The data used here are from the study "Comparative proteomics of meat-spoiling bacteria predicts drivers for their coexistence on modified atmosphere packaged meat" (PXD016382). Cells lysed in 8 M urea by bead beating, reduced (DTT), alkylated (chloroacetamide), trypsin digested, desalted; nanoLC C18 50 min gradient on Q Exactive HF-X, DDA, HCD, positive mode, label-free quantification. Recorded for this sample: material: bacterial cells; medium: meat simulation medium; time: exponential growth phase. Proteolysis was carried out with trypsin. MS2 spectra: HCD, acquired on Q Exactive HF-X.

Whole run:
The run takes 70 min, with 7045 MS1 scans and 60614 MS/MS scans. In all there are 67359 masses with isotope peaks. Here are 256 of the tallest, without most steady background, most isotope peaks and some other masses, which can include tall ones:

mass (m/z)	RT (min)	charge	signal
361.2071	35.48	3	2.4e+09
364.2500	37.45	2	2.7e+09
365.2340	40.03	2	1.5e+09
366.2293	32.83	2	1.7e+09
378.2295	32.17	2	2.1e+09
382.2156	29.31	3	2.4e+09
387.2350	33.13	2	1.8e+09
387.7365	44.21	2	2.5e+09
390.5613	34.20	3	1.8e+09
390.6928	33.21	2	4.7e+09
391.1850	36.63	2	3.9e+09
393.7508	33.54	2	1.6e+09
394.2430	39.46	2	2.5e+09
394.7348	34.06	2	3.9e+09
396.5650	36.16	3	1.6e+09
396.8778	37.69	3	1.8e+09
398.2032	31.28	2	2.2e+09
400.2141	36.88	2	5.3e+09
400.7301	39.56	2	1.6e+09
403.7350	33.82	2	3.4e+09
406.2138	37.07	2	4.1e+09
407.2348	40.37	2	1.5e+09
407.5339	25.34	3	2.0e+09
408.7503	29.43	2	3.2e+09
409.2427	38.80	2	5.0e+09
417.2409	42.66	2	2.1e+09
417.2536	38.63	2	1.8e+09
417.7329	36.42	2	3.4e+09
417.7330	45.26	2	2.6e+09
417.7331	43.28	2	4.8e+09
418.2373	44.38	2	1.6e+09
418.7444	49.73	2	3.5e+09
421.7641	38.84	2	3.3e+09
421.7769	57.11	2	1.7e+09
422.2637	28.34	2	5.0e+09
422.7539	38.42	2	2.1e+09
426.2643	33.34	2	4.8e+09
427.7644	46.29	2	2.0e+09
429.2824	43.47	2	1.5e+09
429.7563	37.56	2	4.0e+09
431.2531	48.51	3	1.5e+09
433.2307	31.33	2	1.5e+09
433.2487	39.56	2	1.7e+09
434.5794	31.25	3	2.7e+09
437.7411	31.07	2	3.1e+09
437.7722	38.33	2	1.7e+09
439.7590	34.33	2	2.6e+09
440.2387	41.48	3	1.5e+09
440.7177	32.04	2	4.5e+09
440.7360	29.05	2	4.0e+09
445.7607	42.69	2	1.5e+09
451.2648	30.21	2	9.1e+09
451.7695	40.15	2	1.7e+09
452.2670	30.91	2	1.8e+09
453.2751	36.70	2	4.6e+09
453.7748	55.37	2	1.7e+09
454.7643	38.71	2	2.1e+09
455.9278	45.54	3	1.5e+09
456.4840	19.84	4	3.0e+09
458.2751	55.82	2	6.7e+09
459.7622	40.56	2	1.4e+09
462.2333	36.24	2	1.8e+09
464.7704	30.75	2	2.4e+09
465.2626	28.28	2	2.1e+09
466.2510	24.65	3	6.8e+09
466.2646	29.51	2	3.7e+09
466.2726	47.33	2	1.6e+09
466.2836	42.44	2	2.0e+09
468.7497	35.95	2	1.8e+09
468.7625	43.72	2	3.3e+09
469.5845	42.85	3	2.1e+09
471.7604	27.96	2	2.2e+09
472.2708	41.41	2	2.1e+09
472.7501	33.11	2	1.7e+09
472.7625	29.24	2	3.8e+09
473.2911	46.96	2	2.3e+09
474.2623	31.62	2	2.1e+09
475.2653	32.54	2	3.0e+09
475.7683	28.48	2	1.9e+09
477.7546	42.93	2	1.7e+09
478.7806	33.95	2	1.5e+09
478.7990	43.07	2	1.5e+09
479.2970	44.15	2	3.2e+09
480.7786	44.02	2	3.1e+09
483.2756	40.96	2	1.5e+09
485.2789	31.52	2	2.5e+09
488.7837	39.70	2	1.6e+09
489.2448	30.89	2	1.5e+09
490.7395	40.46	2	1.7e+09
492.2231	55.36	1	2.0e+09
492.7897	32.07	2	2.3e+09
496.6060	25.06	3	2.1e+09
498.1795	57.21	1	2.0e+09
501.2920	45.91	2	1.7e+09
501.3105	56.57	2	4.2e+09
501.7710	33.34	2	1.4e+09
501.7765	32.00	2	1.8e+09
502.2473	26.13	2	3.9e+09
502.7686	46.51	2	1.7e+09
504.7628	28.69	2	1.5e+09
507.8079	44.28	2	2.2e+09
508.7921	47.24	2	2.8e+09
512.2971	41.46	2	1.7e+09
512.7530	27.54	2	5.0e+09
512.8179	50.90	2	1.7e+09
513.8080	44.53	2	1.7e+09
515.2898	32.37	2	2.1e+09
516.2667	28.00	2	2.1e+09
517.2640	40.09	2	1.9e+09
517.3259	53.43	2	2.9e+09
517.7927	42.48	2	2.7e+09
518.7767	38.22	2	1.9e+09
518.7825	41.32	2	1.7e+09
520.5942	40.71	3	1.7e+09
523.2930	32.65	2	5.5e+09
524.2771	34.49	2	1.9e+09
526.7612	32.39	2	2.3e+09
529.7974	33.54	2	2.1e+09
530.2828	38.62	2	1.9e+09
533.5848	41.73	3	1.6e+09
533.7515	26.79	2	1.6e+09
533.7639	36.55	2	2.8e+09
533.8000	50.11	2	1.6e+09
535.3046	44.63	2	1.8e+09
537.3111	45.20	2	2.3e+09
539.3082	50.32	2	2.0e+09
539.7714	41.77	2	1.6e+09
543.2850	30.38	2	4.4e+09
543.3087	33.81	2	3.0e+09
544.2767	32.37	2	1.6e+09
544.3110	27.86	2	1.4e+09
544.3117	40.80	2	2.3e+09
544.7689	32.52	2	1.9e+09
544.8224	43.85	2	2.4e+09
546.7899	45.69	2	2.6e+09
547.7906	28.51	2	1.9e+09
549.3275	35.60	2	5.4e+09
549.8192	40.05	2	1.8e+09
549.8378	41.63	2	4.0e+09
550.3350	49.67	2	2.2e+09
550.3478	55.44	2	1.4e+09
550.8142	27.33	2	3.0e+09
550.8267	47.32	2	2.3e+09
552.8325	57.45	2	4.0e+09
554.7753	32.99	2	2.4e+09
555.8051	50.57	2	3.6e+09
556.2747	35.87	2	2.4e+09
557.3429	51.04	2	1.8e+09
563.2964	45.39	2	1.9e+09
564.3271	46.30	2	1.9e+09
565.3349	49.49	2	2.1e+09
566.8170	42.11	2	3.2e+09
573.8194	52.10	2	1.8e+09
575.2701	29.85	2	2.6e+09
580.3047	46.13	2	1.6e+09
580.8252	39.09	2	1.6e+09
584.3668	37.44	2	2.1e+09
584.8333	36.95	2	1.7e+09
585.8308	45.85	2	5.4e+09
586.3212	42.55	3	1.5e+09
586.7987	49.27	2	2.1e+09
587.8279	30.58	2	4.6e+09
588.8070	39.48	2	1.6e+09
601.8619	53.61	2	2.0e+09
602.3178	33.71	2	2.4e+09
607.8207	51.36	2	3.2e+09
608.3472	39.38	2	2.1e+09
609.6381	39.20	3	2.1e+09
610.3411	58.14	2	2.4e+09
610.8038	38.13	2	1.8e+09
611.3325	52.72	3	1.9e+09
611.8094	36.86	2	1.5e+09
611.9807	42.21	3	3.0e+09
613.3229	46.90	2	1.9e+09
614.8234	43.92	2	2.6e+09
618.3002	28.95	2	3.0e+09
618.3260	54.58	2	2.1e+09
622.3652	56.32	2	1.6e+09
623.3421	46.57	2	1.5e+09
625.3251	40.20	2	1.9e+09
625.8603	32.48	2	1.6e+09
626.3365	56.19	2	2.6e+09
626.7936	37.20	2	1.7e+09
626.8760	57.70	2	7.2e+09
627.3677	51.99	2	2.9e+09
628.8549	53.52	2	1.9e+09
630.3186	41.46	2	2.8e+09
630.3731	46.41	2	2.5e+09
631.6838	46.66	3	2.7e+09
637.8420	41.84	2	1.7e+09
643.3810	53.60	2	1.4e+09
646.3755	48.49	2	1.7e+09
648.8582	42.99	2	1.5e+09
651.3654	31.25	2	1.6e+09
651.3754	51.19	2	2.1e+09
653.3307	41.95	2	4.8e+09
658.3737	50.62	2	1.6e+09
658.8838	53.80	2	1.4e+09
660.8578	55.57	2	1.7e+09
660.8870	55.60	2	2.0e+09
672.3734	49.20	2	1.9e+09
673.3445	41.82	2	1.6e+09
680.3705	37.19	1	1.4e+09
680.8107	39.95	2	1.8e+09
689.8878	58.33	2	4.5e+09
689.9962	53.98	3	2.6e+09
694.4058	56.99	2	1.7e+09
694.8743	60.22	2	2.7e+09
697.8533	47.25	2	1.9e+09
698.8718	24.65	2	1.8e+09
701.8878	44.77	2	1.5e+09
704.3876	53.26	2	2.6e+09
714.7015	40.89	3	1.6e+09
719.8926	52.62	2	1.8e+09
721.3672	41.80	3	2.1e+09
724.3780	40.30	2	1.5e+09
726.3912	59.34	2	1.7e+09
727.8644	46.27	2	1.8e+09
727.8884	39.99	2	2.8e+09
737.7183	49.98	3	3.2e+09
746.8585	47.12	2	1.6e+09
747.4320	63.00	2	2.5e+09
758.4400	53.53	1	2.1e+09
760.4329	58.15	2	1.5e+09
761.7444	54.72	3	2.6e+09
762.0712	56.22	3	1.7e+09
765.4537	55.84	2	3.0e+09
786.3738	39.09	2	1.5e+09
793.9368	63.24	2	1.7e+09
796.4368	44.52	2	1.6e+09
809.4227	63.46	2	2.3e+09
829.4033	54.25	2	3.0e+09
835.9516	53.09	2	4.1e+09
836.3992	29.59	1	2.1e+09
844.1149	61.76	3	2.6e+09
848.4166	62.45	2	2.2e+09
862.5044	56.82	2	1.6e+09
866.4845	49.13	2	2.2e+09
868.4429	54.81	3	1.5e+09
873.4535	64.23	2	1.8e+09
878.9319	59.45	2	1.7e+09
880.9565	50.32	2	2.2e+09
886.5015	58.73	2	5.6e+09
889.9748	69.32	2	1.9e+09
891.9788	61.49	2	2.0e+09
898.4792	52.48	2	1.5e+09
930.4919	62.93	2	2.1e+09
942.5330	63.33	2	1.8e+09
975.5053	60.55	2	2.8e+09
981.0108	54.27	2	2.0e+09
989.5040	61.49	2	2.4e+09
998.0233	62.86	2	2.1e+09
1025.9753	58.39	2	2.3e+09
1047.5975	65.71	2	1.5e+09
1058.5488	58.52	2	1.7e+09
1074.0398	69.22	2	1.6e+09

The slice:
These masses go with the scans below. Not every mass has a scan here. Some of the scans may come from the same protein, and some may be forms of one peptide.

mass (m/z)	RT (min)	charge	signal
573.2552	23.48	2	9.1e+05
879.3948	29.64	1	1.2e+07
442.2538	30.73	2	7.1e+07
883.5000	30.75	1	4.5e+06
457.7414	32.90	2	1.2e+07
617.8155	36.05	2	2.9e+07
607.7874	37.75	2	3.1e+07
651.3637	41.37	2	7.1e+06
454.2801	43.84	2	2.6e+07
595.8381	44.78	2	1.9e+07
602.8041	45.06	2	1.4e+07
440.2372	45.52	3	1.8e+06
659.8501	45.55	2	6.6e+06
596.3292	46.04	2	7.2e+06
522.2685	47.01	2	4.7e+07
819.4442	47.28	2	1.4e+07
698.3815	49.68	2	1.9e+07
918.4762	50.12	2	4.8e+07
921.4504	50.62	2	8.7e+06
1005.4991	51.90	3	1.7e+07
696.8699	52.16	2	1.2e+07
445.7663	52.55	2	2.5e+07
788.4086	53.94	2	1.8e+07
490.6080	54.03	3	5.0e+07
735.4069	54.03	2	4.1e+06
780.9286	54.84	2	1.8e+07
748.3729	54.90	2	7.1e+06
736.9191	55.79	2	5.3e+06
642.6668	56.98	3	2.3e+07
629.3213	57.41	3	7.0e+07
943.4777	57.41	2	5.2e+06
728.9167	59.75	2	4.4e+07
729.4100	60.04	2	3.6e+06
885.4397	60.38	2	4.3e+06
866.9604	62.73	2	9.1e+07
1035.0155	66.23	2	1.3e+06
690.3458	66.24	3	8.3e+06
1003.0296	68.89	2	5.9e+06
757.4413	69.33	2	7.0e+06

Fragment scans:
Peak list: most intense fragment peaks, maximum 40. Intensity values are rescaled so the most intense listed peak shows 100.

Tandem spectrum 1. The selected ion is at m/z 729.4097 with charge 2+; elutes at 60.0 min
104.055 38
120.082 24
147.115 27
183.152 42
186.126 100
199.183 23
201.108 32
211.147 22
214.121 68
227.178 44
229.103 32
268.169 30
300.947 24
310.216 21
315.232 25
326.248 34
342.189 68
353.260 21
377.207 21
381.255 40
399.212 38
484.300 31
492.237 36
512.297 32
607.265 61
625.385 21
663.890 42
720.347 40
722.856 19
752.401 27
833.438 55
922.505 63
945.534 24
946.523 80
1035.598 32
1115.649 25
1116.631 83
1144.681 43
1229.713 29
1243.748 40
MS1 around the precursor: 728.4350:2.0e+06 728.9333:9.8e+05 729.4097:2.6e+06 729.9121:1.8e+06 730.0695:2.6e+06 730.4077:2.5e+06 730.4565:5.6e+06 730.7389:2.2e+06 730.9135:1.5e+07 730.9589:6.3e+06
Ion assignments: 147.115 (y1), 377.207 (y3), 492.237 (y4), 607.265 (y5), 720.347 (y6), 833.438 (y7), 946.523 (y8), 1116.631 (y10), 1229.713 (y11), 663.890 (y12++), 229.103 (b2), 342.189 (b3), 399.212 (b4), 512.297 (b5), 625.385 (b6), 201.108 (a2), 484.300 (a5), 183.152 (int PI-CO), 199.183 (int II-CO), 211.147 (int PI), 227.178 (int II), 268.169 (int PIG), 381.255 (int PIGI), 104.055 (imm. M)
ID: MPIGIILLN[+0.9840]DTEK
Estimated confidence: very strong

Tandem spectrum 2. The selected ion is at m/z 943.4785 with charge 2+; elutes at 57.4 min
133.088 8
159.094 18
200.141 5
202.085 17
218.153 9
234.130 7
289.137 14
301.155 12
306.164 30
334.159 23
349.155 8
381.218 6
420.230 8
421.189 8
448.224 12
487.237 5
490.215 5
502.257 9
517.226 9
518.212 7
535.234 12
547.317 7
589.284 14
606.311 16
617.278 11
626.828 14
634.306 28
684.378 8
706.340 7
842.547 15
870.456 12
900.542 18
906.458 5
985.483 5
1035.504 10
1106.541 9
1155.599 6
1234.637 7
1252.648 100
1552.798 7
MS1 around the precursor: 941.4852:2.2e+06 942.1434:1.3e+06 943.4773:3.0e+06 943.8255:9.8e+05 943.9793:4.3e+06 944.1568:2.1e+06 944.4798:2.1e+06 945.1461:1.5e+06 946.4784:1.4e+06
Ion assignments: 218.153 (y2), 547.317 (y5), 684.378 (y6), 870.456 (y7), 985.483 (y8), 1155.599 (y10), 1252.648 (y11), 626.828 (y11++), 1552.798 (y14), 334.159 (b2), 421.189 (b3), 535.234 (b4), 634.306 (b5), 200.141 (y2-H2O), 1234.637 (y11-H2O), 517.226 (b4-H2O), 518.212 (b4-NH3), 617.278 (b5-NH3), 306.164 (a2), 606.311 (a5), 202.085 (int SN), 301.155 (int SNV), 349.155 (int FSN), 448.224 (int FSNV), 706.340 (int PGLDWH), 159.094 (imm. W)
ID: WFSNVPGLDWHSLEAK
Estimated confidence: very strong

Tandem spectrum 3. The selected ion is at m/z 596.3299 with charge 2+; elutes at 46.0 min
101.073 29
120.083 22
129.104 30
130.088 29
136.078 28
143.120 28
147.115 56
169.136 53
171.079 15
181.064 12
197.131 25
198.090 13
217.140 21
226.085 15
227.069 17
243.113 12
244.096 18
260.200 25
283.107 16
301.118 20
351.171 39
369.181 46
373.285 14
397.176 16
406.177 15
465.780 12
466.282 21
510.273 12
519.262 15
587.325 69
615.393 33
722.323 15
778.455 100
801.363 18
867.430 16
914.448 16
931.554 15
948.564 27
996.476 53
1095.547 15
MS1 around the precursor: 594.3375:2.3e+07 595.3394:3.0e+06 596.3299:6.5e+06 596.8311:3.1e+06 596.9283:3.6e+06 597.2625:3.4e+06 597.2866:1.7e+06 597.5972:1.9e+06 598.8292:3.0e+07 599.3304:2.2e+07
Ion assignments: 147.115 (y1), 260.200 (y2), 373.285 (y3), 615.393 (y5), 778.455 (y6), 948.564 (y8), 244.096 (b2), 301.118 (b3), 129.104 (y1-H2O), 130.088 (y1-NH3), 226.085 (b2-H2O), 227.069 (b2-NH3), 283.107 (b3-H2O), 397.176 (b4-NH3), 801.363 (b7-H2O), 914.448 (b8-H2O), 101.073 (a1), 587.325 (p-H2O++), 243.113 (int NQ), 406.177 (int YNQ), 519.262 (int IYNQ), 136.078 (imm. Y)
ID: QN[+0.9840]GIYNQLIK
Estimated confidence: very strong

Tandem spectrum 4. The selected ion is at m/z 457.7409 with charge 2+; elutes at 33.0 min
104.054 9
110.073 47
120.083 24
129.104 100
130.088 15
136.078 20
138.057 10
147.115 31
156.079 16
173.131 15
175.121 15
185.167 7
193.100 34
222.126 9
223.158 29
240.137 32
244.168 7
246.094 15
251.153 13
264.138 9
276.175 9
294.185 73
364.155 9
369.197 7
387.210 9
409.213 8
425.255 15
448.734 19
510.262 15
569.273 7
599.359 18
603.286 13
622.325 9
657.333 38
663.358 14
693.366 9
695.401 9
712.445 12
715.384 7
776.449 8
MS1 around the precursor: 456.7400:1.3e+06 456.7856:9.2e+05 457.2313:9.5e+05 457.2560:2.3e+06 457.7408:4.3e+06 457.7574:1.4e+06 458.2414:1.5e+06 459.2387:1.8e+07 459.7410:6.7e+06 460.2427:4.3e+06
Ion assignments: 147.115 (y1), 294.185 (y2), 409.213 (y3), 510.262 (y4), 657.333 (y5), 129.104 (y1-H2O), 130.088 (y1-NH3), 276.175 (y2-H2O), 240.137 (b2-H2O), 387.210 (b3-H2O), 603.286 (b5-H2O), 448.734 (p-H2O++), 364.155 (int FTD), 120.083 (imm. F)
ID: EKFTDFK
Estimated confidence: very strong

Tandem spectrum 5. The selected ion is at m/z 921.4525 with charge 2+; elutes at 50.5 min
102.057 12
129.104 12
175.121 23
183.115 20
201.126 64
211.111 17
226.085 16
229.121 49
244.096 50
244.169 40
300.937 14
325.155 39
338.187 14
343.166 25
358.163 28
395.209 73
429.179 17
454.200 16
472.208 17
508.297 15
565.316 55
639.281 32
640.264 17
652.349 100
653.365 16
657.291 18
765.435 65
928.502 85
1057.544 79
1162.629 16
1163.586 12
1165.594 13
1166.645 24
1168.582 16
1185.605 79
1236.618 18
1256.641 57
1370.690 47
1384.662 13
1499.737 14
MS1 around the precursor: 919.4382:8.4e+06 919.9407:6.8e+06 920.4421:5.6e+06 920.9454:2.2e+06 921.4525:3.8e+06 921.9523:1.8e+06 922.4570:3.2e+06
Ion assignments: 175.121 (y1), 338.187 (y2), 395.209 (y3), 508.297 (y4), 565.316 (y5), 652.349 (y6), 765.435 (y7), 928.502 (y8), 1057.544 (y9), 1185.605 (y10), 1256.641 (y11), 1370.690 (y12), 1499.737 (y13), 229.121 (b2), 343.166 (b3), 472.208 (b4), 657.291 (b6), 1168.582 (y10-NH3), 211.111 (b2-H2O), 325.155 (b3-H2O), 454.200 (b4-H2O), 639.281 (b6-H2O), 640.264 (b6-NH3), 102.057 (a1), 201.126 (a2), 226.085 (int NE-H2O), 244.096 (int NE), 429.179 (int NENA)
ID: EVNENAQEYLSGLGYR
Estimated confidence: very strong

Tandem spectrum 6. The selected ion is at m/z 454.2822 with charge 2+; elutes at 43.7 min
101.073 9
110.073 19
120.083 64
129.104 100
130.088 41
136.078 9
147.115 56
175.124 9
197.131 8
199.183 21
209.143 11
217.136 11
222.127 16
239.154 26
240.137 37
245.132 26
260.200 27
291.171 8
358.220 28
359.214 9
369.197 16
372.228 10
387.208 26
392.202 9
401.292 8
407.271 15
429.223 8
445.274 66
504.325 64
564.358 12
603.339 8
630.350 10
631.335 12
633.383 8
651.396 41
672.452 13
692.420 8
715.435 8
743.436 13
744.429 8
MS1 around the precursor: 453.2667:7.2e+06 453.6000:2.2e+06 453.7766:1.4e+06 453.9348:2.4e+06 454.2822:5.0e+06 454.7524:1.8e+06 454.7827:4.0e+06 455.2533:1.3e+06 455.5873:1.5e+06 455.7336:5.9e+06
Ion assignments: 147.115 (y1), 260.200 (y2), 407.271 (y3), 504.325 (y4), 651.396 (y5), 129.104 (y1-H2O), 130.088 (y1-NH3), 239.154 (b2-H2O), 240.137 (b2-NH3), 387.208 (b3-NH3), 630.350 (b5-H2O), 631.335 (b5-NH3), 743.436 (b6-H2O), 101.073 (a1), 445.274 (p-H2O++), 217.136 (int FP-CO), 245.132 (int FP), 358.220 (int PFL), 392.202 (int FPF), 120.083 (imm. F)
ID: QKFPFLK
Estimated confidence: strong

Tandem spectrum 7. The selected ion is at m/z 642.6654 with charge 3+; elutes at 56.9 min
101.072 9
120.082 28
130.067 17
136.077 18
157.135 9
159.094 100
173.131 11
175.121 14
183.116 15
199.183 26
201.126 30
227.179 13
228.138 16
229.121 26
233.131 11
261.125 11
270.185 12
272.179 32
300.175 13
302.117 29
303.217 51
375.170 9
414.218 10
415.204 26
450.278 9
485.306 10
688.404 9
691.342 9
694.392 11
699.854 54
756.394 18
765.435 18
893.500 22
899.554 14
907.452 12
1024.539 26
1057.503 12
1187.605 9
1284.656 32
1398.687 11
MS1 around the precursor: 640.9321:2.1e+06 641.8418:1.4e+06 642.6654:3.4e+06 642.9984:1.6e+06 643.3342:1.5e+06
Ion assignments: 175.121 (y1), 303.217 (y2), 694.392 (y5), 765.435 (y6), 893.500 (y7), 1024.539 (y8), 1187.605 (y9), 1284.656 (y10), 1398.687 (y11), 699.854 (y11++), 756.394 (y12++), 229.121 (b2), 415.204 (b3), 691.342 (y11-NH3++), 201.126 (a2), 228.138 (int IN), 233.131 (int PY-CO), 261.125 (int PY), 272.179 (int WI-CO), 300.175 (int WI), 302.117 (int DW), 375.170 (int NPY), 414.218 (int WIN), 101.072 (imm. Q), 136.077 (imm. Y), 159.094 (imm. W)
ID: IDWINPYMQAYLDKR
Estimated confidence: very strong

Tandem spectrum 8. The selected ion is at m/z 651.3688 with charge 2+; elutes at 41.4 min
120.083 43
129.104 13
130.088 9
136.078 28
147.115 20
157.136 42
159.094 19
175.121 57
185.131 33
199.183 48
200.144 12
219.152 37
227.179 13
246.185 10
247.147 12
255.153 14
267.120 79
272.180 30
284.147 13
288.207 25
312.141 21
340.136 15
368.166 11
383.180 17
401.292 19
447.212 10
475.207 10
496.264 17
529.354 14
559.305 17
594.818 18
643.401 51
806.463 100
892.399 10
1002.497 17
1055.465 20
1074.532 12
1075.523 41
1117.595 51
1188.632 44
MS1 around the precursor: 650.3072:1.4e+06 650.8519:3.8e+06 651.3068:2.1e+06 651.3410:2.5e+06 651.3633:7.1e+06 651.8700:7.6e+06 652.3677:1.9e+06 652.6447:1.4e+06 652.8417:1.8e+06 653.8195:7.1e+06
Ion assignments: 175.121 (y1), 288.207 (y2), 401.292 (y3)
ID: ISRSEQEALIR
Estimated confidence: weak

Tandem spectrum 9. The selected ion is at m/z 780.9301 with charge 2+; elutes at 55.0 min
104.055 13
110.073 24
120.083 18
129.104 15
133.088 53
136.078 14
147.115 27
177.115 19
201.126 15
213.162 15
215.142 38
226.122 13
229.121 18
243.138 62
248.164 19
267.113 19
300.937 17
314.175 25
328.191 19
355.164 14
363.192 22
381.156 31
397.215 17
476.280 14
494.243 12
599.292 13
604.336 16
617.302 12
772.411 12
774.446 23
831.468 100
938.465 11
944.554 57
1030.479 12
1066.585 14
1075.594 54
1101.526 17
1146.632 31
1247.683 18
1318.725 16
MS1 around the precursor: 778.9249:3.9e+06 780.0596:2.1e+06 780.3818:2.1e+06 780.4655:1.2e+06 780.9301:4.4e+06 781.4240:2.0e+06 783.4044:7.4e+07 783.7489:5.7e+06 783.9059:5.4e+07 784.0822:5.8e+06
Ion assignments: 147.115 (y1), 248.164 (y2), 363.192 (y3), 476.280 (y4), 604.336 (y5), 774.446 (y7), 831.468 (y8), 944.554 (y9), 1075.594 (y10), 1146.632 (y11), 1247.683 (y12), 1318.725 (y13), 243.138 (b2), 314.175 (b3), 617.302 (b6), 129.104 (y1-H2O), 397.215 (b4-H2O), 599.292 (b6-H2O), 215.142 (a2), 772.411 (p-NH3++), 201.126 (int ID-CO), 229.121 (int ID), 104.055 (imm. M)
ID: LEATAMLGGIQIDTK
Estimated confidence: very strong

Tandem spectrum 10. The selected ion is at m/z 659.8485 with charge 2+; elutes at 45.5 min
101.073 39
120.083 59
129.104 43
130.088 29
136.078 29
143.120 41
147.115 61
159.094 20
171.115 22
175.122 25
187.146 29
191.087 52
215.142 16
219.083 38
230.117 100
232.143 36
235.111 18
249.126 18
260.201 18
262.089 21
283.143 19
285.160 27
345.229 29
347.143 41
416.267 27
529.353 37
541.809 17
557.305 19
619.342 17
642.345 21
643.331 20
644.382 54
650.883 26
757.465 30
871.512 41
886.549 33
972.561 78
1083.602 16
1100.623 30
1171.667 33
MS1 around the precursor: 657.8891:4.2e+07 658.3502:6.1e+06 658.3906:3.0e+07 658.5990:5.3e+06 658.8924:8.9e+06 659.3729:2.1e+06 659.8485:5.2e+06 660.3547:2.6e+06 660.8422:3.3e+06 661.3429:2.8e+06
Ion assignments: 175.122 (y1), 232.143 (y2), 345.229 (y3), 416.267 (y4), 529.353 (y5), 644.382 (y6), 757.465 (y7), 871.512 (y8), 972.561 (y9), 1100.623 (y10), 1171.667 (y11), 219.083 (b2), 347.143 (b3), 1083.602 (y10-NH3), 541.809 (y10-H2O++), 283.143 (b3-CH4SO), 191.087 (a2), 143.120 (int LG-CO), 171.115 (int LG), 230.117 (int QT), 101.073 (imm. Q)
ID: M[+15.9949]AQTNLDLALGR
Estimated confidence: strong

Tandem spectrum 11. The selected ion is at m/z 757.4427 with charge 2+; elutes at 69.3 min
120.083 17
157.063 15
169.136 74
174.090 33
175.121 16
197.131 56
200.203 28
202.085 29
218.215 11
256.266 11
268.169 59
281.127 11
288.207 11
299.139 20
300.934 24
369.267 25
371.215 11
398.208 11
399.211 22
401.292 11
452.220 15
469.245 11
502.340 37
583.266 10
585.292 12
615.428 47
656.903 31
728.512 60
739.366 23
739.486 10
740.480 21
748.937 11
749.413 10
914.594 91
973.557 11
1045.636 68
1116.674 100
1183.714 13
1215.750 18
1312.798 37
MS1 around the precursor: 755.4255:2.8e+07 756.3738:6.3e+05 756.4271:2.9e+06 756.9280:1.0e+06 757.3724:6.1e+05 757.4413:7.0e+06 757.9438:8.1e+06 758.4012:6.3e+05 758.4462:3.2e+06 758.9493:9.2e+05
Ion assignments: 175.121 (y1), 288.207 (y2), 401.292 (y3), 502.340 (y4), 615.428 (y5), 728.512 (y6), 914.594 (y7), 1045.636 (y8), 1116.674 (y9), 1215.750 (y10), 1312.798 (y11), 656.903 (y11++), 202.085 (b2), 299.139 (b3), 398.208 (b4), 469.245 (b5), 281.127 (b3-H2O), 452.220 (b5-NH3), 583.266 (b6-NH3), 174.090 (a2), 169.136 (int PV-CO), 197.131 (int PV), 268.169 (int PVA), 399.211 (int PVAM), 585.292 (int PVAMW)
ID: NSPVAMWILTILR
Estimated confidence: very strong

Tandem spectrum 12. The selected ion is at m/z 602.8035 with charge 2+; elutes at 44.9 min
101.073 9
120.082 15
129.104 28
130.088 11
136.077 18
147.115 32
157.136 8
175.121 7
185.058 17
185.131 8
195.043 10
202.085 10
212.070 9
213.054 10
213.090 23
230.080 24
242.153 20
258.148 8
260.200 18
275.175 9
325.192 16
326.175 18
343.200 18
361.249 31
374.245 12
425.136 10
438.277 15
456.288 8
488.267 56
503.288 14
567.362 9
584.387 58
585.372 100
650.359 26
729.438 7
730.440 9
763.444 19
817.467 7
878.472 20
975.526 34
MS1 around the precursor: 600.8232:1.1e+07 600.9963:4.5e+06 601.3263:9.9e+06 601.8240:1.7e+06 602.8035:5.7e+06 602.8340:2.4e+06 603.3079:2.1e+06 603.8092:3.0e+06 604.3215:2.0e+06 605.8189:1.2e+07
Ion assignments: 147.115 (y1), 275.175 (y2), 374.245 (y3), 503.288 (y4), 650.359 (y5), 763.444 (y6), 878.472 (y7), 975.526 (y8), 488.267 (y8++), 230.080 (b2), 129.104 (y1-H2O), 130.088 (y1-NH3), 258.148 (y2-NH3), 212.070 (b2-H2O), 213.054 (b2-NH3), 425.136 (b4-NH3), 202.085 (a2), 213.090 (int PD), 326.175 (int PDL), 101.073 (imm. Q), 120.082 (imm. F)
ID: DNPDLFEVQK
Estimated confidence: very strong

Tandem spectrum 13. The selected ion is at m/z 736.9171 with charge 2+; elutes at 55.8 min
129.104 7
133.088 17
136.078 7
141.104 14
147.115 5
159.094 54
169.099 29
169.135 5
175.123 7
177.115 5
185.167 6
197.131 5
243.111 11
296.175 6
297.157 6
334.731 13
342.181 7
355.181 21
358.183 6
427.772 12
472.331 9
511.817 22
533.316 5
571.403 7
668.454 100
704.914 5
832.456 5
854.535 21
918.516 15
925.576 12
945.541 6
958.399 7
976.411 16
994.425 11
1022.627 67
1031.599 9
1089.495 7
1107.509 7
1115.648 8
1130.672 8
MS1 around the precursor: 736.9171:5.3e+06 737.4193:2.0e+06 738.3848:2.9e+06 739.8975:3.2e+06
Ion assignments: 147.115 (y1), 832.456 (y7), 945.541 (y8), 1115.648 (y10), 358.183 (b3), 129.104 (y1-H2O), 704.914 (p-CH4SO++)
ID: M[+15.9949]PIGIILLNDTEK
Estimated confidence: strong
Likely co-fragmented peptide: ANGVVIGGASIWLSK/2 at m/z 736.43, with 243.111 (b3), 342.181 (b4), 533.316 (y4), 918.516 (y9), 1031.599 (y10), 1130.672 (y11)

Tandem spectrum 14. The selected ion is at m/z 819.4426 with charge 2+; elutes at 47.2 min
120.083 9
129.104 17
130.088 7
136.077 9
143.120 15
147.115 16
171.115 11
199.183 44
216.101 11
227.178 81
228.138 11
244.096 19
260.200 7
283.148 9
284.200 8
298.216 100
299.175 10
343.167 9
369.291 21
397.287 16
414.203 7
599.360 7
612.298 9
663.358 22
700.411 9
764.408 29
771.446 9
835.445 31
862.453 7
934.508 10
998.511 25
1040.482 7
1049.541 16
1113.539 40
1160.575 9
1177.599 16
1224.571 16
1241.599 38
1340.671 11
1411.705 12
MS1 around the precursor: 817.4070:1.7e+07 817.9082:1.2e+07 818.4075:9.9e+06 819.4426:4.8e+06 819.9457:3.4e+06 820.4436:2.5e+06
Ion assignments: 147.115 (y1), 260.200 (y2), 663.358 (y6), 764.408 (y7), 835.445 (y8), 998.511 (y9), 1113.539 (y10), 1241.599 (y11), 1340.671 (y12), 1411.705 (y13), 227.178 (b2), 298.216 (b3), 397.287 (b4), 129.104 (y1-H2O), 130.088 (y1-NH3), 599.360 (y6-CH4SO), 700.411 (y7-CH4SO), 771.446 (y8-CH4SO), 934.508 (y9-CH4SO), 1049.541 (y10-CH4SO), 1177.599 (y11-CH4SO), 1224.571 (y11-NH3), 612.298 (y11-H2O++), 199.183 (a2), 369.291 (a4), 143.120 (int AV-CO), 171.115 (int AV), 216.101 (int QD-CO), 228.138 (int VQ), 244.096 (int QD), 284.200 (int LAV), 299.175 (int AVQ), 343.167 (int VQD), 414.203 (int AVQD), 136.077 (imm. Y)
ID: LLAVQDYATGM[+15.9949]QALK
Estimated confidence: very strong

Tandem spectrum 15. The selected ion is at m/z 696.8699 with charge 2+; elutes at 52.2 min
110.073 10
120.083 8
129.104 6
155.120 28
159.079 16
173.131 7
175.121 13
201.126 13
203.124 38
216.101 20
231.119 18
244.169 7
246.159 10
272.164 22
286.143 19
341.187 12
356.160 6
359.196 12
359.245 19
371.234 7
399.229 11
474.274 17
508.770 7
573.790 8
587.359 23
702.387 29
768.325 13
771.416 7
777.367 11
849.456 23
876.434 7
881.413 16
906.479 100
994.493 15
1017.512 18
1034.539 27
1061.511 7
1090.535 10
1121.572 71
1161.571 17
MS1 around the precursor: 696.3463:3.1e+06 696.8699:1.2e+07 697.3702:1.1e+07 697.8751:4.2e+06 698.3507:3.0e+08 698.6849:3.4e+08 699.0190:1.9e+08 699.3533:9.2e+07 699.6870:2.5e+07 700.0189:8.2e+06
Ion assignments: 175.121 (y1), 246.159 (y2), 359.245 (y3), 474.274 (y4), 587.359 (y5), 702.387 (y6), 849.456 (y7), 906.479 (y8), 1034.539 (y9), 1121.572 (y10), 159.079 (b2), 272.164 (b3), 359.196 (b4), 1017.512 (y9-NH3), 508.770 (y9-H2O++), 341.187 (b4-H2O), 244.169 (a3), 173.131 (int IS-CO), 201.126 (int IS), 216.101 (int SQ), 120.083 (imm. F)
ID: TGISQGFDIDIAR
Estimated confidence: very strong

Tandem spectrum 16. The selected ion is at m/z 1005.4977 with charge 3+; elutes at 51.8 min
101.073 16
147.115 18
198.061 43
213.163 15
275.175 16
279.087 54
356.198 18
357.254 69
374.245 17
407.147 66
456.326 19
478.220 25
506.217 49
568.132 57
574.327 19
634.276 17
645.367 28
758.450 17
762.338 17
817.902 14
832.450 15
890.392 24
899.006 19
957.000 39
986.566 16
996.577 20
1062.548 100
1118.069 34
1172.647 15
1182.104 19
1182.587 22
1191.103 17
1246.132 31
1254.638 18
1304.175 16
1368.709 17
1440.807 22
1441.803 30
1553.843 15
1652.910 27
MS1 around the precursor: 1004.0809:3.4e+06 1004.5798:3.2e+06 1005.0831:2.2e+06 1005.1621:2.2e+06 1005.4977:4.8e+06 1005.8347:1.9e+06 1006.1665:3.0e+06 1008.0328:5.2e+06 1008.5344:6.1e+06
Ion assignments: none made
ID: no confident match

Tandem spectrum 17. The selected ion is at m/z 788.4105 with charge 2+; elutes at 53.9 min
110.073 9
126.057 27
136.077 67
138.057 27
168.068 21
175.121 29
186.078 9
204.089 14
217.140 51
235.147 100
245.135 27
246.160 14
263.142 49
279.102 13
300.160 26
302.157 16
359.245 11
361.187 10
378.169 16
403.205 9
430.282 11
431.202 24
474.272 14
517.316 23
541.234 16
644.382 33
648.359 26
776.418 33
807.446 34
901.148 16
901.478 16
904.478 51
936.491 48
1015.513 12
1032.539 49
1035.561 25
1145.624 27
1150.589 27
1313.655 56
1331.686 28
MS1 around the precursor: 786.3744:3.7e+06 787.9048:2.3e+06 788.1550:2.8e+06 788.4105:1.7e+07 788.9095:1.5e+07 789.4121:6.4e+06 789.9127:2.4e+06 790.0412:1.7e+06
Ion assignments: 175.121 (y1), 246.160 (y2), 359.245 (y3), 430.282 (y4), 517.316 (y5), 648.359 (y6), 776.418 (y7), 904.478 (y8), 1032.539 (y9), 1145.624 (y10), 1331.686 (y12), 245.135 (b2), 302.157 (b3), 431.202 (b4), 1015.513 (y9-NH3), 217.140 (a2), 403.205 (a4), 300.160 (int LGE)
ID: MLGELQQQMSALAR
Estimated confidence: very strong
Likely co-fragmented peptide: YVYDVEYGILADR/2 at m/z 788.40, with 263.142 (b2), 361.187 (y3), 474.272 (y4), 541.234 (b4), 644.382 (y6), 807.446 (y7), 936.491 (y8), 1035.561 (y9), 1150.589 (y10), 1313.655 (y11)

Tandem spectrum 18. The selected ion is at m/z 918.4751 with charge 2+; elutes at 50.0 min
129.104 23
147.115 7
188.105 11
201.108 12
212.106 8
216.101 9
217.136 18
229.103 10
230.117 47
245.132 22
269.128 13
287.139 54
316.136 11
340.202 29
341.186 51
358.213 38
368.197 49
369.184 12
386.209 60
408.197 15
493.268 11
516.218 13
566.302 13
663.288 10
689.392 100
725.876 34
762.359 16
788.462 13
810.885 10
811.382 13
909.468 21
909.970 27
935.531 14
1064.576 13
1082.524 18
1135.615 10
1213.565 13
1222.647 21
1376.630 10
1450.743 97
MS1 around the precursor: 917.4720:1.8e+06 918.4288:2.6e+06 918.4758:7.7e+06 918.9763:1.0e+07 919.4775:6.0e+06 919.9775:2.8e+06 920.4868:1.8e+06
Ion assignments: 147.115 (y1), 493.268 (y5), 689.392 (y7), 788.462 (y8), 935.531 (y9), 1064.576 (y10), 1135.615 (y11), 1222.647 (y12), 1450.743 (y14), 725.876 (y14++), 230.117 (b2), 287.139 (b3), 386.209 (b4), 129.104 (y1-H2O), 212.106 (b2-H2O), 269.128 (b3-H2O), 368.197 (b4-H2O), 369.184 (b4-NH3), 358.213 (a4), 909.468 (p-H2O++), 909.970 (p-NH3++), 201.108 (int PM-CO), 229.103 (int PM), 316.136 (int PMS), 516.218 (int PMSAE), 663.288 (int PMSAEF)
ID: QTGVPMSAEFVPVSTASK
Estimated confidence: very strong

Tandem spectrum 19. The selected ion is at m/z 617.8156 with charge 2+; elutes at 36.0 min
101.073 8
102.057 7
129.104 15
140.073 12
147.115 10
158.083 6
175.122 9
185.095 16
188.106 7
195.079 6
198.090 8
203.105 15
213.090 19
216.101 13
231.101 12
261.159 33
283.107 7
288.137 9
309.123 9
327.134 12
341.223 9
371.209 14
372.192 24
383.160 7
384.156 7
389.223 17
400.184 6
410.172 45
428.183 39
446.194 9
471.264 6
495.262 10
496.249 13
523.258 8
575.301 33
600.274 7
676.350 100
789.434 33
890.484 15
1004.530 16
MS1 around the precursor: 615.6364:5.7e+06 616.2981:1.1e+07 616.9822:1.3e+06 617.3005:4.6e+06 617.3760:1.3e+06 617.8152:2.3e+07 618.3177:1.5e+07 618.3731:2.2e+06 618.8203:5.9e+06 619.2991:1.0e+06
Ion assignments: 147.115 (y1), 261.159 (y2), 389.223 (y3), 575.301 (y4), 676.350 (y5), 789.434 (y6), 890.484 (y7), 1004.530 (y8), 231.101 (b2), 446.194 (b4), 129.104 (y1-H2O), 371.209 (y3-H2O), 372.192 (y3-NH3), 213.090 (b2-H2O), 327.134 (b3-H2O), 428.183 (b4-H2O), 102.057 (a1), 203.105 (a2), 188.106 (int TN-CO), 198.090 (int TN-H2O), 216.101 (int TN), 288.137 (int TW), 101.073 (imm. Q)
ID: ETNTITWQNK
Estimated confidence: very strong

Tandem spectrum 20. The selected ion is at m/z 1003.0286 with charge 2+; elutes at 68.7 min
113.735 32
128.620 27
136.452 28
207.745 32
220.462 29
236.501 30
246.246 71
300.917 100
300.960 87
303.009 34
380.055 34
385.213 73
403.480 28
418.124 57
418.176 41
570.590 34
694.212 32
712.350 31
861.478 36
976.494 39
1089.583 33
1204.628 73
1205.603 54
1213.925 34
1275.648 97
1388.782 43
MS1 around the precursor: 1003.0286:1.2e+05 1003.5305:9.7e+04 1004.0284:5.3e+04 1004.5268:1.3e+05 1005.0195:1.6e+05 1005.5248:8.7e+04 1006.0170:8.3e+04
Ion assignments: 861.478 (y8), 976.494 (y9), 1089.583 (y10), 1204.628 (y11), 1275.648 (y12), 385.213 (b4)
ID: DVLGMTLADLDQSLATDVK
Estimated confidence: strong

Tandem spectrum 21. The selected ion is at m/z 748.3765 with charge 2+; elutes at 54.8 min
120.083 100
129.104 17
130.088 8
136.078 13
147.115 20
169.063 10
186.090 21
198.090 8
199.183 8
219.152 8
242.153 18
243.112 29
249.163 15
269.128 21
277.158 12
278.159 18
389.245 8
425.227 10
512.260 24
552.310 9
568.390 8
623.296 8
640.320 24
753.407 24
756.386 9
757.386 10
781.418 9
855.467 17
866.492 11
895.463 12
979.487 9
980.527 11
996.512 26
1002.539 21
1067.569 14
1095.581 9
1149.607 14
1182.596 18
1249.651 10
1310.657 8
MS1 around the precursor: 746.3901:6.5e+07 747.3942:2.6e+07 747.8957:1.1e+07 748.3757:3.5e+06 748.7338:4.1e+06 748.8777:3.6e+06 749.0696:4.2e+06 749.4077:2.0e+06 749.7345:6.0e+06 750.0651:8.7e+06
Ion assignments: 147.115 (y1), 278.159 (y2), 425.227 (y3), 512.260 (y4), 640.320 (y5), 753.407 (y6), 866.492 (y7), 980.527 (y8), 1067.569 (y9), 1182.596 (y10), 1310.657 (y12), 186.090 (b2), 243.112 (b3), 129.104 (y1-H2O), 130.088 (y1-NH3), 623.296 (y5-NH3), 169.063 (b2-NH3), 242.153 (int IQ), 120.083 (imm. F)
ID: ANGADSNLIQSFMK
Estimated confidence: very strong
Likely co-fragmented peptide: KVQLVGDDFFVTNTQYLEK/3 at m/z 748.73, with 389.245 (y3), 552.310 (y4), 568.390 (b5), 781.418 (y6), 855.467 (b8), 895.463 (y7), 996.512 (y8), 1002.539 (b9), 1095.581 (y9), 1149.607 (b10)

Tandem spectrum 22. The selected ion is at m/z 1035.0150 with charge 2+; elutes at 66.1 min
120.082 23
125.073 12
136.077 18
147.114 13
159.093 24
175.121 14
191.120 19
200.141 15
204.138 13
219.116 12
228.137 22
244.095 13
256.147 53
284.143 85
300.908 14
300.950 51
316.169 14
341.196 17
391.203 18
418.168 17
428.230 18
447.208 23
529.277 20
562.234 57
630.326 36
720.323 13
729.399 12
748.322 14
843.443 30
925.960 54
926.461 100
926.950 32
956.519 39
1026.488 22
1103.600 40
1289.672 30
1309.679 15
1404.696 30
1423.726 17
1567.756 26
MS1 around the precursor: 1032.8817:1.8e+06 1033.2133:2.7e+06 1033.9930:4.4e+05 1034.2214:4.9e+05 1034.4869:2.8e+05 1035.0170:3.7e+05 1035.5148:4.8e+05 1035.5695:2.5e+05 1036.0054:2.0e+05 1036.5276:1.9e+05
Ion assignments: 147.114 (y1), 204.138 (y2), 341.196 (y3), 428.230 (y4), 529.277 (y5), 630.326 (y6), 729.399 (y7), 843.443 (y8), 956.519 (y9), 1103.600 (y10), 1289.672 (y11), 1404.696 (y12), 1567.756 (y13), 925.960 (y15++), 219.116 (b2), 316.169 (b3), 191.120 (a2), 1026.488 (p-NH3++), 200.141 (int LN-CO), 228.137 (int LN), 256.147 (int PW-CO), 284.143 (int PW), 447.208 (int PWY), 562.234 (int PWYD), 748.322 (int PWYDW), 120.082 (imm. F), 136.077 (imm. Y), 159.093 (imm. W), 926.461 (y15++ iso1)
ID: AFPWYDWFLNVTTSHGK
Estimated confidence: very strong

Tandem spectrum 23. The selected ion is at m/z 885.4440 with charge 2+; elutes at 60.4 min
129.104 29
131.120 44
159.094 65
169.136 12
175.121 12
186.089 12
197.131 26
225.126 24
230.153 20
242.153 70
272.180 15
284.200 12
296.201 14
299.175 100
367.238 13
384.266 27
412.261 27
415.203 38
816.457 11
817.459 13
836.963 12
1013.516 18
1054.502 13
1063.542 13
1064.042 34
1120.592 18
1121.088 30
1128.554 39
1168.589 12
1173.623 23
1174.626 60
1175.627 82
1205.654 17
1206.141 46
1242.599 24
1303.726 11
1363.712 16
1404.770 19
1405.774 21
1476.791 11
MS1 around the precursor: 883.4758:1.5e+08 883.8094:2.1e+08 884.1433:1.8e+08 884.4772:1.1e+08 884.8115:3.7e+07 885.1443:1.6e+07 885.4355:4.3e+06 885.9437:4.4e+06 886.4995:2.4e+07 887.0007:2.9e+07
Relative to scan 7, the neutral mass is about 156.10 Da lighter. Recurring here: scan 7's b3. Shifted by that mass: scan 7's y10 to 1128.554 (y9 here), y11 to 1242.599 (y10 here).
Ion assignments: 1128.554 (y9), 1242.599 (y10), 415.203 (b3), 159.094 (imm. W)
ID: IDWINPYMQAYLDK
Estimated confidence: weak

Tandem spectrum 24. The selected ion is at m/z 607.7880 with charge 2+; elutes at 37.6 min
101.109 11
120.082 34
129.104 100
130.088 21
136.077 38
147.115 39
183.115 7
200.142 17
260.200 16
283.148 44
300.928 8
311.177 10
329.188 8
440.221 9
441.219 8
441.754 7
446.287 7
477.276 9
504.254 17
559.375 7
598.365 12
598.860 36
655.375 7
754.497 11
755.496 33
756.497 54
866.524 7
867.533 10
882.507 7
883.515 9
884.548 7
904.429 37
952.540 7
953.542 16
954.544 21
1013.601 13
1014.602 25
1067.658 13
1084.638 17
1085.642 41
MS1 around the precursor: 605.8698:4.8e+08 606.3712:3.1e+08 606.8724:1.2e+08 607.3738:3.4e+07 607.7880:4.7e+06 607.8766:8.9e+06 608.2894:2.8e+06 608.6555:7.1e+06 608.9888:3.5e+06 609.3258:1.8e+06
Ion assignments: 147.115 (y1), 504.254 (y4), 904.429 (y9), 130.088 (y1-NH3), 283.148 (a2), 120.082 (imm. F), 136.077 (imm. Y)
ID: FYGGATNPMEK
Estimated confidence: strong

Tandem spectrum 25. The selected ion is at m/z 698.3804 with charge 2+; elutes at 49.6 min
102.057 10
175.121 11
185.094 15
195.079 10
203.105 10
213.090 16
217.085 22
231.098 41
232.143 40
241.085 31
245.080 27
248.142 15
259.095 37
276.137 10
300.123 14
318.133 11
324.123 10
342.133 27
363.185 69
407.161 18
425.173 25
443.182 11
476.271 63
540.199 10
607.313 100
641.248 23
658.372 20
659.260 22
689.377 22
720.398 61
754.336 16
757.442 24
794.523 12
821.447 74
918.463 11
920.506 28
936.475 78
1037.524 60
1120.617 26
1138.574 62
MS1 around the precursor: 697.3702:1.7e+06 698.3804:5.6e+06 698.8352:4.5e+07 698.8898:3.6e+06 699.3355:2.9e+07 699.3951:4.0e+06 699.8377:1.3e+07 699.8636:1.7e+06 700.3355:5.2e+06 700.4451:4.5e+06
Ion assignments: 175.121 (y1), 658.372 (y5), 757.442 (y6), 920.506 (y7), 1120.617 (y9), 276.137 (b2), 248.142 (a2), 689.377 (p-H2O++)
ID: QFSLYVQQNLR
Estimated confidence: strong
Likely co-fragmented peptide: EETTDTLMIMGR/2 at m/z 698.83, with 232.143 (y2), 259.095 (b2), 363.185 (y3), 476.271 (y4), 607.313 (y5), 720.398 (y6), 821.447 (y7), 936.475 (y8), 1037.524 (y9), 1138.574 (y10)

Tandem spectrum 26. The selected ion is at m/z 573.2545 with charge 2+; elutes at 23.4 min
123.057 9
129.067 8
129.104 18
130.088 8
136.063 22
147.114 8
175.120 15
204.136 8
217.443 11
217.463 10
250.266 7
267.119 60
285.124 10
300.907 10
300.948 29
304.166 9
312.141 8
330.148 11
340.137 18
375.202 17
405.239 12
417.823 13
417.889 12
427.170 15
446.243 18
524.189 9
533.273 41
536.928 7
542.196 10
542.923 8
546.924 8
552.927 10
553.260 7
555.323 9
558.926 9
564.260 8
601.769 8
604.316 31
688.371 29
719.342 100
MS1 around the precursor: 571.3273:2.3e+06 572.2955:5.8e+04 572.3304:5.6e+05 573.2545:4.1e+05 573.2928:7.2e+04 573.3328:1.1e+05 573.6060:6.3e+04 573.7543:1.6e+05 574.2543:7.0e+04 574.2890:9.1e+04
Ion assignments: none made
ID: none found

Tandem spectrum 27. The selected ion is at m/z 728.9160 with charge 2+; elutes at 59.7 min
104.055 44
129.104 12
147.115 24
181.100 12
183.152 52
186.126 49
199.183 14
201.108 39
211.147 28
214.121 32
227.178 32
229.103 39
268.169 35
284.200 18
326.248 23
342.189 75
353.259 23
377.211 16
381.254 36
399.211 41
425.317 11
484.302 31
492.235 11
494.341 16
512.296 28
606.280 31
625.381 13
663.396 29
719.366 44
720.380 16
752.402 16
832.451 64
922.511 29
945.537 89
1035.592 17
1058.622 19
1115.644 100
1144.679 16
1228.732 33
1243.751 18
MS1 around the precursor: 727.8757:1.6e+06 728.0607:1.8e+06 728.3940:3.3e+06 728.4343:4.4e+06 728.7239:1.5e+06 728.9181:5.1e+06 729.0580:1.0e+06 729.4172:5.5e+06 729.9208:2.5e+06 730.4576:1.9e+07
Relative to scan 1, this peptide measures about 0.99 Da lighter. Shared peaks include scan 1's b2, b3, b4, b5, b6, y1, y3 and y4. Moved by the same mass: that scan's y5 to 606.280, y6 to 719.366, y7 to 832.451, y8 to 945.537, y10 to 1115.644.
Ion assignments: 147.115 (y1), 377.211 (y3), 492.235 (y4), 606.280 (y5), 719.366 (y6), 832.451 (y7), 945.537 (y8), 1058.622 (y9), 1115.644 (y10), 1228.732 (y11), 663.396 (y12++), 229.103 (b2), 342.189 (b3), 399.211 (b4), 512.296 (b5), 625.381 (b6), 129.104 (y1-H2O), 201.108 (a2), 484.302 (a5), 183.152 (int PI-CO), 199.183 (int II-CO), 211.147 (int PI), 227.178 (int II), 268.169 (int PIG), 284.200 (int IGI), 381.254 (int PIGI), 494.341 (int PIGII), 104.055 (imm. M)
ID: MPIGIILLNDTEK
Estimated confidence: very strong

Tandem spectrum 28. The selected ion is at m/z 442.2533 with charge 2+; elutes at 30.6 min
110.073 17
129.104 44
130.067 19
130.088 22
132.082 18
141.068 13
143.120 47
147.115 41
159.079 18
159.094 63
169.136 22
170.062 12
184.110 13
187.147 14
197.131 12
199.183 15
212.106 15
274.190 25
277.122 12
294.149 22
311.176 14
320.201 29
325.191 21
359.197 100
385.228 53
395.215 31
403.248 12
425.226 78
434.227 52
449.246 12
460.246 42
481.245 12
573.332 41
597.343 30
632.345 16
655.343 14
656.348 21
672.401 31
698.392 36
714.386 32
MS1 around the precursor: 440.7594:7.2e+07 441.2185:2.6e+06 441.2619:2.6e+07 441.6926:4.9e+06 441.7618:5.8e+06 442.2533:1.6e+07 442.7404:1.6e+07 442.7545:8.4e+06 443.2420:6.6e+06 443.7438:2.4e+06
Ion assignments: 147.115 (y1), 359.197 (y3), 460.246 (y4), 573.332 (y5), 672.401 (y6), 385.228 (y7++), 212.106 (b2), 311.176 (b3), 129.104 (y1-H2O), 130.088 (y1-NH3), 294.149 (b3-NH3), 184.110 (a2)
ID: NPVLTPDK
Estimated confidence: very strong

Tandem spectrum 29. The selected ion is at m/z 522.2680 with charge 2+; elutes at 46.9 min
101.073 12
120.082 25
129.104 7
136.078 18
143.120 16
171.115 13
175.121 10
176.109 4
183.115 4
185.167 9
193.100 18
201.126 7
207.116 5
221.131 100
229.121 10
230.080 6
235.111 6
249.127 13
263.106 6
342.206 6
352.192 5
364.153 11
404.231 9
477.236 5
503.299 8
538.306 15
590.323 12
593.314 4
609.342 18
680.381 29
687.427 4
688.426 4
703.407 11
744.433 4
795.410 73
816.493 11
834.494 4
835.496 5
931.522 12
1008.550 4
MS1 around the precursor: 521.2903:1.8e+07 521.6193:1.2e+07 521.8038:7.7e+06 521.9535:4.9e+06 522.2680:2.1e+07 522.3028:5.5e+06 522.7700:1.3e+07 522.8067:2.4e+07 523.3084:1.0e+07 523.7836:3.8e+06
Ion assignments: 175.121 (y1), 538.306 (y4), 609.342 (y5), 680.381 (y6), 795.410 (y7), 249.127 (b2), 364.153 (b3), 221.131 (a2), 235.111 (int FD-CO), 263.106 (int FD), 120.082 (imm. F), 136.078 (imm. Y)
ID: TFDAASYLR
Estimated confidence: very strong
Likely co-fragmented peptide: IDILLNSEK/2 at m/z 522.81, with 229.121 (b2), 342.206 (b3), 477.236 (y4), 590.323 (y5), 703.407 (y6), 816.493 (y7), 931.522 (y8)

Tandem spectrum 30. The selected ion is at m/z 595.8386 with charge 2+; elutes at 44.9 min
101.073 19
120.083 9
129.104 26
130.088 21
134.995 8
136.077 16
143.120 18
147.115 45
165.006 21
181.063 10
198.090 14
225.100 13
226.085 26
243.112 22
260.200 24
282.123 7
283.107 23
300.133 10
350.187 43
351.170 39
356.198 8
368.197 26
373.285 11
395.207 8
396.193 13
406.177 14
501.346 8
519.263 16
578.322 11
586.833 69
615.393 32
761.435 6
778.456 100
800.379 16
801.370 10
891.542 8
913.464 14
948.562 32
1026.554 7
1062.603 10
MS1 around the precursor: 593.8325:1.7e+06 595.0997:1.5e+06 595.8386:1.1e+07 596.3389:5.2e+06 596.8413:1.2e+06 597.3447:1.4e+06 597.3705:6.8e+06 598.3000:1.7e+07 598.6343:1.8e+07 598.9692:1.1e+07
Compared with scan 3, this peptide measures about 0.98 Da lighter. Shared peaks include scan 3's y1, y2, y3, y5, y6 and y8. Moved by the same mass: that scan's b2 to 243.112, b3 to 300.133.
Ion assignments: 147.115 (y1), 260.200 (y2), 373.285 (y3), 501.346 (y4), 615.393 (y5), 778.456 (y6), 891.542 (y7), 948.562 (y8), 1062.603 (y9), 243.112 (b2), 300.133 (b3), 129.104 (y1-H2O), 130.088 (y1-NH3), 761.435 (y6-NH3), 225.100 (b2-H2O), 226.085 (b2-NH3), 282.123 (b3-H2O), 283.107 (b3-NH3), 395.207 (b4-H2O), 396.193 (b4-NH3), 800.379 (b7-H2O), 801.370 (b7-NH3), 913.464 (b8-H2O), 1026.554 (b9-H2O), 101.073 (a1), 586.833 (p-H2O++), 356.198 (int NQL), 406.177 (int YNQ), 519.263 (int IYNQ), 136.077 (imm. Y)
ID: QNGIYNQLIK
Estimated confidence: very strong

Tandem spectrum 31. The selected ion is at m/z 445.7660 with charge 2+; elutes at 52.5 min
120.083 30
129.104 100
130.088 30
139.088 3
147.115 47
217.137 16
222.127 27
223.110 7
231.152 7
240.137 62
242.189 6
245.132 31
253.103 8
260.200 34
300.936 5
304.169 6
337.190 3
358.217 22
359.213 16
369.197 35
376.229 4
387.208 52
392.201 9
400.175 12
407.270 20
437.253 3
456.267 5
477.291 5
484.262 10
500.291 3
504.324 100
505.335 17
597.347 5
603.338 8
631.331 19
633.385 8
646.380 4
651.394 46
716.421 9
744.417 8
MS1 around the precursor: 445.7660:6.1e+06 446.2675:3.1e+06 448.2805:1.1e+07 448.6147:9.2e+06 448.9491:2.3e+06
Compared with scan 6, the neutral mass is about 17.03 Da lighter. Recurring here: scan 6's y1, y2, y3, y4 and y5.
Ion assignments: 147.115 (y1), 260.200 (y2), 407.270 (y3), 504.324 (y4), 651.394 (y5), 240.137 (b2), 387.208 (b3), 484.262 (b4), 631.331 (b5), 744.417 (b6), 129.104 (y1-H2O), 130.088 (y1-NH3), 242.189 (y2-H2O), 222.127 (b2-H2O), 223.110 (b2-NH3), 369.197 (b3-H2O), 359.213 (a3), 456.267 (a4), 603.338 (a5), 716.421 (a6), 437.253 (p-NH3++), 217.137 (int FP-CO), 245.132 (int FP), 358.217 (int PFL), 392.201 (int FPF), 120.083 (imm. F)
ID: [-17.0265]-QKFPFLK
Estimated confidence: very strong

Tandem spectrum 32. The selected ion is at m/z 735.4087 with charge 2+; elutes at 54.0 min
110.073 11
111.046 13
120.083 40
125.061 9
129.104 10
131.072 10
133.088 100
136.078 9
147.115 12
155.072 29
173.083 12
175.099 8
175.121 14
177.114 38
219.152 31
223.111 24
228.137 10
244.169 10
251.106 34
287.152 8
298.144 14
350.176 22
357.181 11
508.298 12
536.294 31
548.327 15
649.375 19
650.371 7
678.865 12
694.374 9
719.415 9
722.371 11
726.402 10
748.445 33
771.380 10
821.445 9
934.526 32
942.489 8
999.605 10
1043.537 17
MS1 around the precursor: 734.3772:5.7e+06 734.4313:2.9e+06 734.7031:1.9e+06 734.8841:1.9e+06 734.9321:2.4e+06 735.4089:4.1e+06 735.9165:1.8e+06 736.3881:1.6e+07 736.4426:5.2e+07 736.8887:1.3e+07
Ion assignments: 175.121 (y1), 548.327 (y4), 649.375 (y5), 748.445 (y6), 934.526 (y7), 536.294 (y8++), 678.865 (y11++), 722.371 (b6), 821.445 (b7), 694.374 (a6), 726.402 (p-H2O++), 110.073 (imm. H), 136.078 (imm. Y)
ID: IGLDHWVTPYLR
Estimated confidence: very strong

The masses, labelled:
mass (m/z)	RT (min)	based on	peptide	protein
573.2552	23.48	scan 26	no label	-
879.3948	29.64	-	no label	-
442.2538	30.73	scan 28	NPVLTPDK	DoxX family protein (A0A9Q3SWF1)
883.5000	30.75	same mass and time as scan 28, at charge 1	NPVLTPDK	DoxX family protein (A0A9Q3SWF1)
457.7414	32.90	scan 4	EKFTDFK	Cyclic-di-AMP phosphodiesterase (A0A9Q3SWW5)
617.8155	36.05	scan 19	ETNTITWQNK	Cyclic-di-AMP phosphodiesterase (A0A9Q3SWW5)
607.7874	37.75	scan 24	FYGGATNPMEK	Cyclic-di-AMP phosphodiesterase (A0A9Q3SWW5)
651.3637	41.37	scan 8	ISRSEQEALIR (uncertain)	Cyclic-di-AMP phosphodiesterase (A0A9Q3SWW5), if the peptide is right
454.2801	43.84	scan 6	QKFPFLK	DoxX family protein (A0A9Q3SWF1)
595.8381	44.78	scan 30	QNGIYNQLIK	Glutamine ABC transporter, periplasmic glutamine-binding protein (TC 3.A.1.3.2) (A0A9Q3XSZ7)
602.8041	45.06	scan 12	DNPDLFEVQK	Acid-resistant locus arl7 (A0ABM9V817)
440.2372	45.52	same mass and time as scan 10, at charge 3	M[+15.9949]AQTNLDLALGR	Cyclic-di-AMP phosphodiesterase (A0A9Q3SWW5)
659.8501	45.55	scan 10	M[+15.9949]AQTNLDLALGR	Cyclic-di-AMP phosphodiesterase (A0A9Q3SWW5)
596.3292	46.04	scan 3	QN[+0.9840]GIYNQLIK	Glutamine ABC transporter, periplasmic glutamine-binding protein (TC 3.A.1.3.2) (A0A9Q3XSZ7)
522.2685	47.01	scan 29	TFDAASYLR	Cyclic-di-AMP phosphodiesterase (A0A9Q3SWW5)
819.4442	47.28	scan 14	LLAVQDYATGM[+15.9949]QALK	Glutamine ABC transporter, periplasmic glutamine-binding protein (TC 3.A.1.3.2) (A0A9Q3XSZ7)
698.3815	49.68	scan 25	QFSLYVQQNLR	Cyclic-di-AMP phosphodiesterase (A0A9Q3SWW5)
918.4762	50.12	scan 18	QTGVPMSAEFVPVSTASK	Glutamine ABC transporter, periplasmic glutamine-binding protein (TC 3.A.1.3.2) (A0A9Q3XSZ7)
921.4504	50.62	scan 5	EVNENAQEYLSGLGYR	Cyclic-di-AMP phosphodiesterase (A0A9Q3SWW5)
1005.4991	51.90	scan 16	no label	-
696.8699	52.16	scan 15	TGISQGFDIDIAR	Glutamine ABC transporter, periplasmic glutamine-binding protein (TC 3.A.1.3.2) (A0A9Q3XSZ7)
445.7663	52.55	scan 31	[-17.0265]-QKFPFLK	DoxX family protein (A0A9Q3SWF1)
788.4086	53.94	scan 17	MLGELQQQMSALAR	Acid-resistant locus arl7 (A0ABM9V817)
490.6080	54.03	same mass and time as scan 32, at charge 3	IGLDHWVTPYLR	DoxX family protein (A0A9Q3SWF1)
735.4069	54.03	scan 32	IGLDHWVTPYLR	DoxX family protein (A0A9Q3SWF1)
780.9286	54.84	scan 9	LEATAMLGGIQIDTK	Cyclic-di-AMP phosphodiesterase (A0A9Q3SWW5)
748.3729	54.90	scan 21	ANGADSNLIQSFMK	Cyclic-di-AMP phosphodiesterase (A0A9Q3SWW5)
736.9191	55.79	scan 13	M[+15.9949]PIGIILLNDTEK	Cyclic-di-AMP phosphodiesterase (A0A9Q3SWW5)
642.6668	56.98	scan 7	IDWINPYMQAYLDKR	Cyclic-di-AMP phosphodiesterase (A0A9Q3SWW5)
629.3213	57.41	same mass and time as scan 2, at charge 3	WFSNVPGLDWHSLEAK	Glutamine ABC transporter, periplasmic glutamine-binding protein (TC 3.A.1.3.2) (A0A9Q3XSZ7)
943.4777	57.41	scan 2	WFSNVPGLDWHSLEAK	Glutamine ABC transporter, periplasmic glutamine-binding protein (TC 3.A.1.3.2) (A0A9Q3XSZ7)
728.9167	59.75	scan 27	MPIGIILLNDTEK	Cyclic-di-AMP phosphodiesterase (A0A9Q3SWW5)
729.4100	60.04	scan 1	MPIGIILLN[+0.9840]DTEK	Cyclic-di-AMP phosphodiesterase (A0A9Q3SWW5)
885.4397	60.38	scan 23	IDWINPYMQAYLDK (uncertain)	Cyclic-di-AMP phosphodiesterase (A0A9Q3SWW5), if the peptide is right
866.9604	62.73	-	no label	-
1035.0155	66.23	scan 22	AFPWYDWFLNVTTSHGK	DoxX family protein (A0A9Q3SWF1)
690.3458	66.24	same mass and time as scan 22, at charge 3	AFPWYDWFLNVTTSHGK	DoxX family protein (A0A9Q3SWF1)
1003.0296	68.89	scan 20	DVLGMTLADLDQSLATDVK	Cyclic-di-AMP phosphodiesterase (A0A9Q3SWW5)
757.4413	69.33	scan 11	NSPVAMWILTILR	DoxX family protein (A0A9Q3SWF1)

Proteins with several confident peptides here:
- Scans 1, 4, 5, 7, 9, 10, 13, 19, 20, 21, 24, 25, 27 and 29: 12 peptides of Cyclic-di-AMP phosphodiesterase (KIJ12_00245, A0A9Q3SWW5). These scans cover residues 65-80, 92-138, 145-165, 292-303, 319-329, 510-524 and 534-563 of its 676 residues. Scans 8 and 23 may belong here too.
- Scans 2, 3, 14, 15, 18 and 30: 5 peptides of Glutamine ABC transporter, periplasmic glutamine-binding protein (TC 3.A.1.3.2) (C122C_1642, A0A9Q3XSZ7). These scans cover residues 69-81, 90-107, 188-202, 262-271 and 273-288 of its 288 residues.
- Scans 6, 11, 22, 28, 31 and 32: 5 peptides of DoxX family protein (C122C_0622, A0A9Q3SWF1). These scans cover residues 7-19, 52-59, 62-78 and 147-165 of its 170 residues.
- Scans 12 and 17: 2 peptides of Acid-resistant locus arl7 (C122C_1611, A0ABM9V817). These scans cover residues 212-221 and 226-239 of its 242 residues.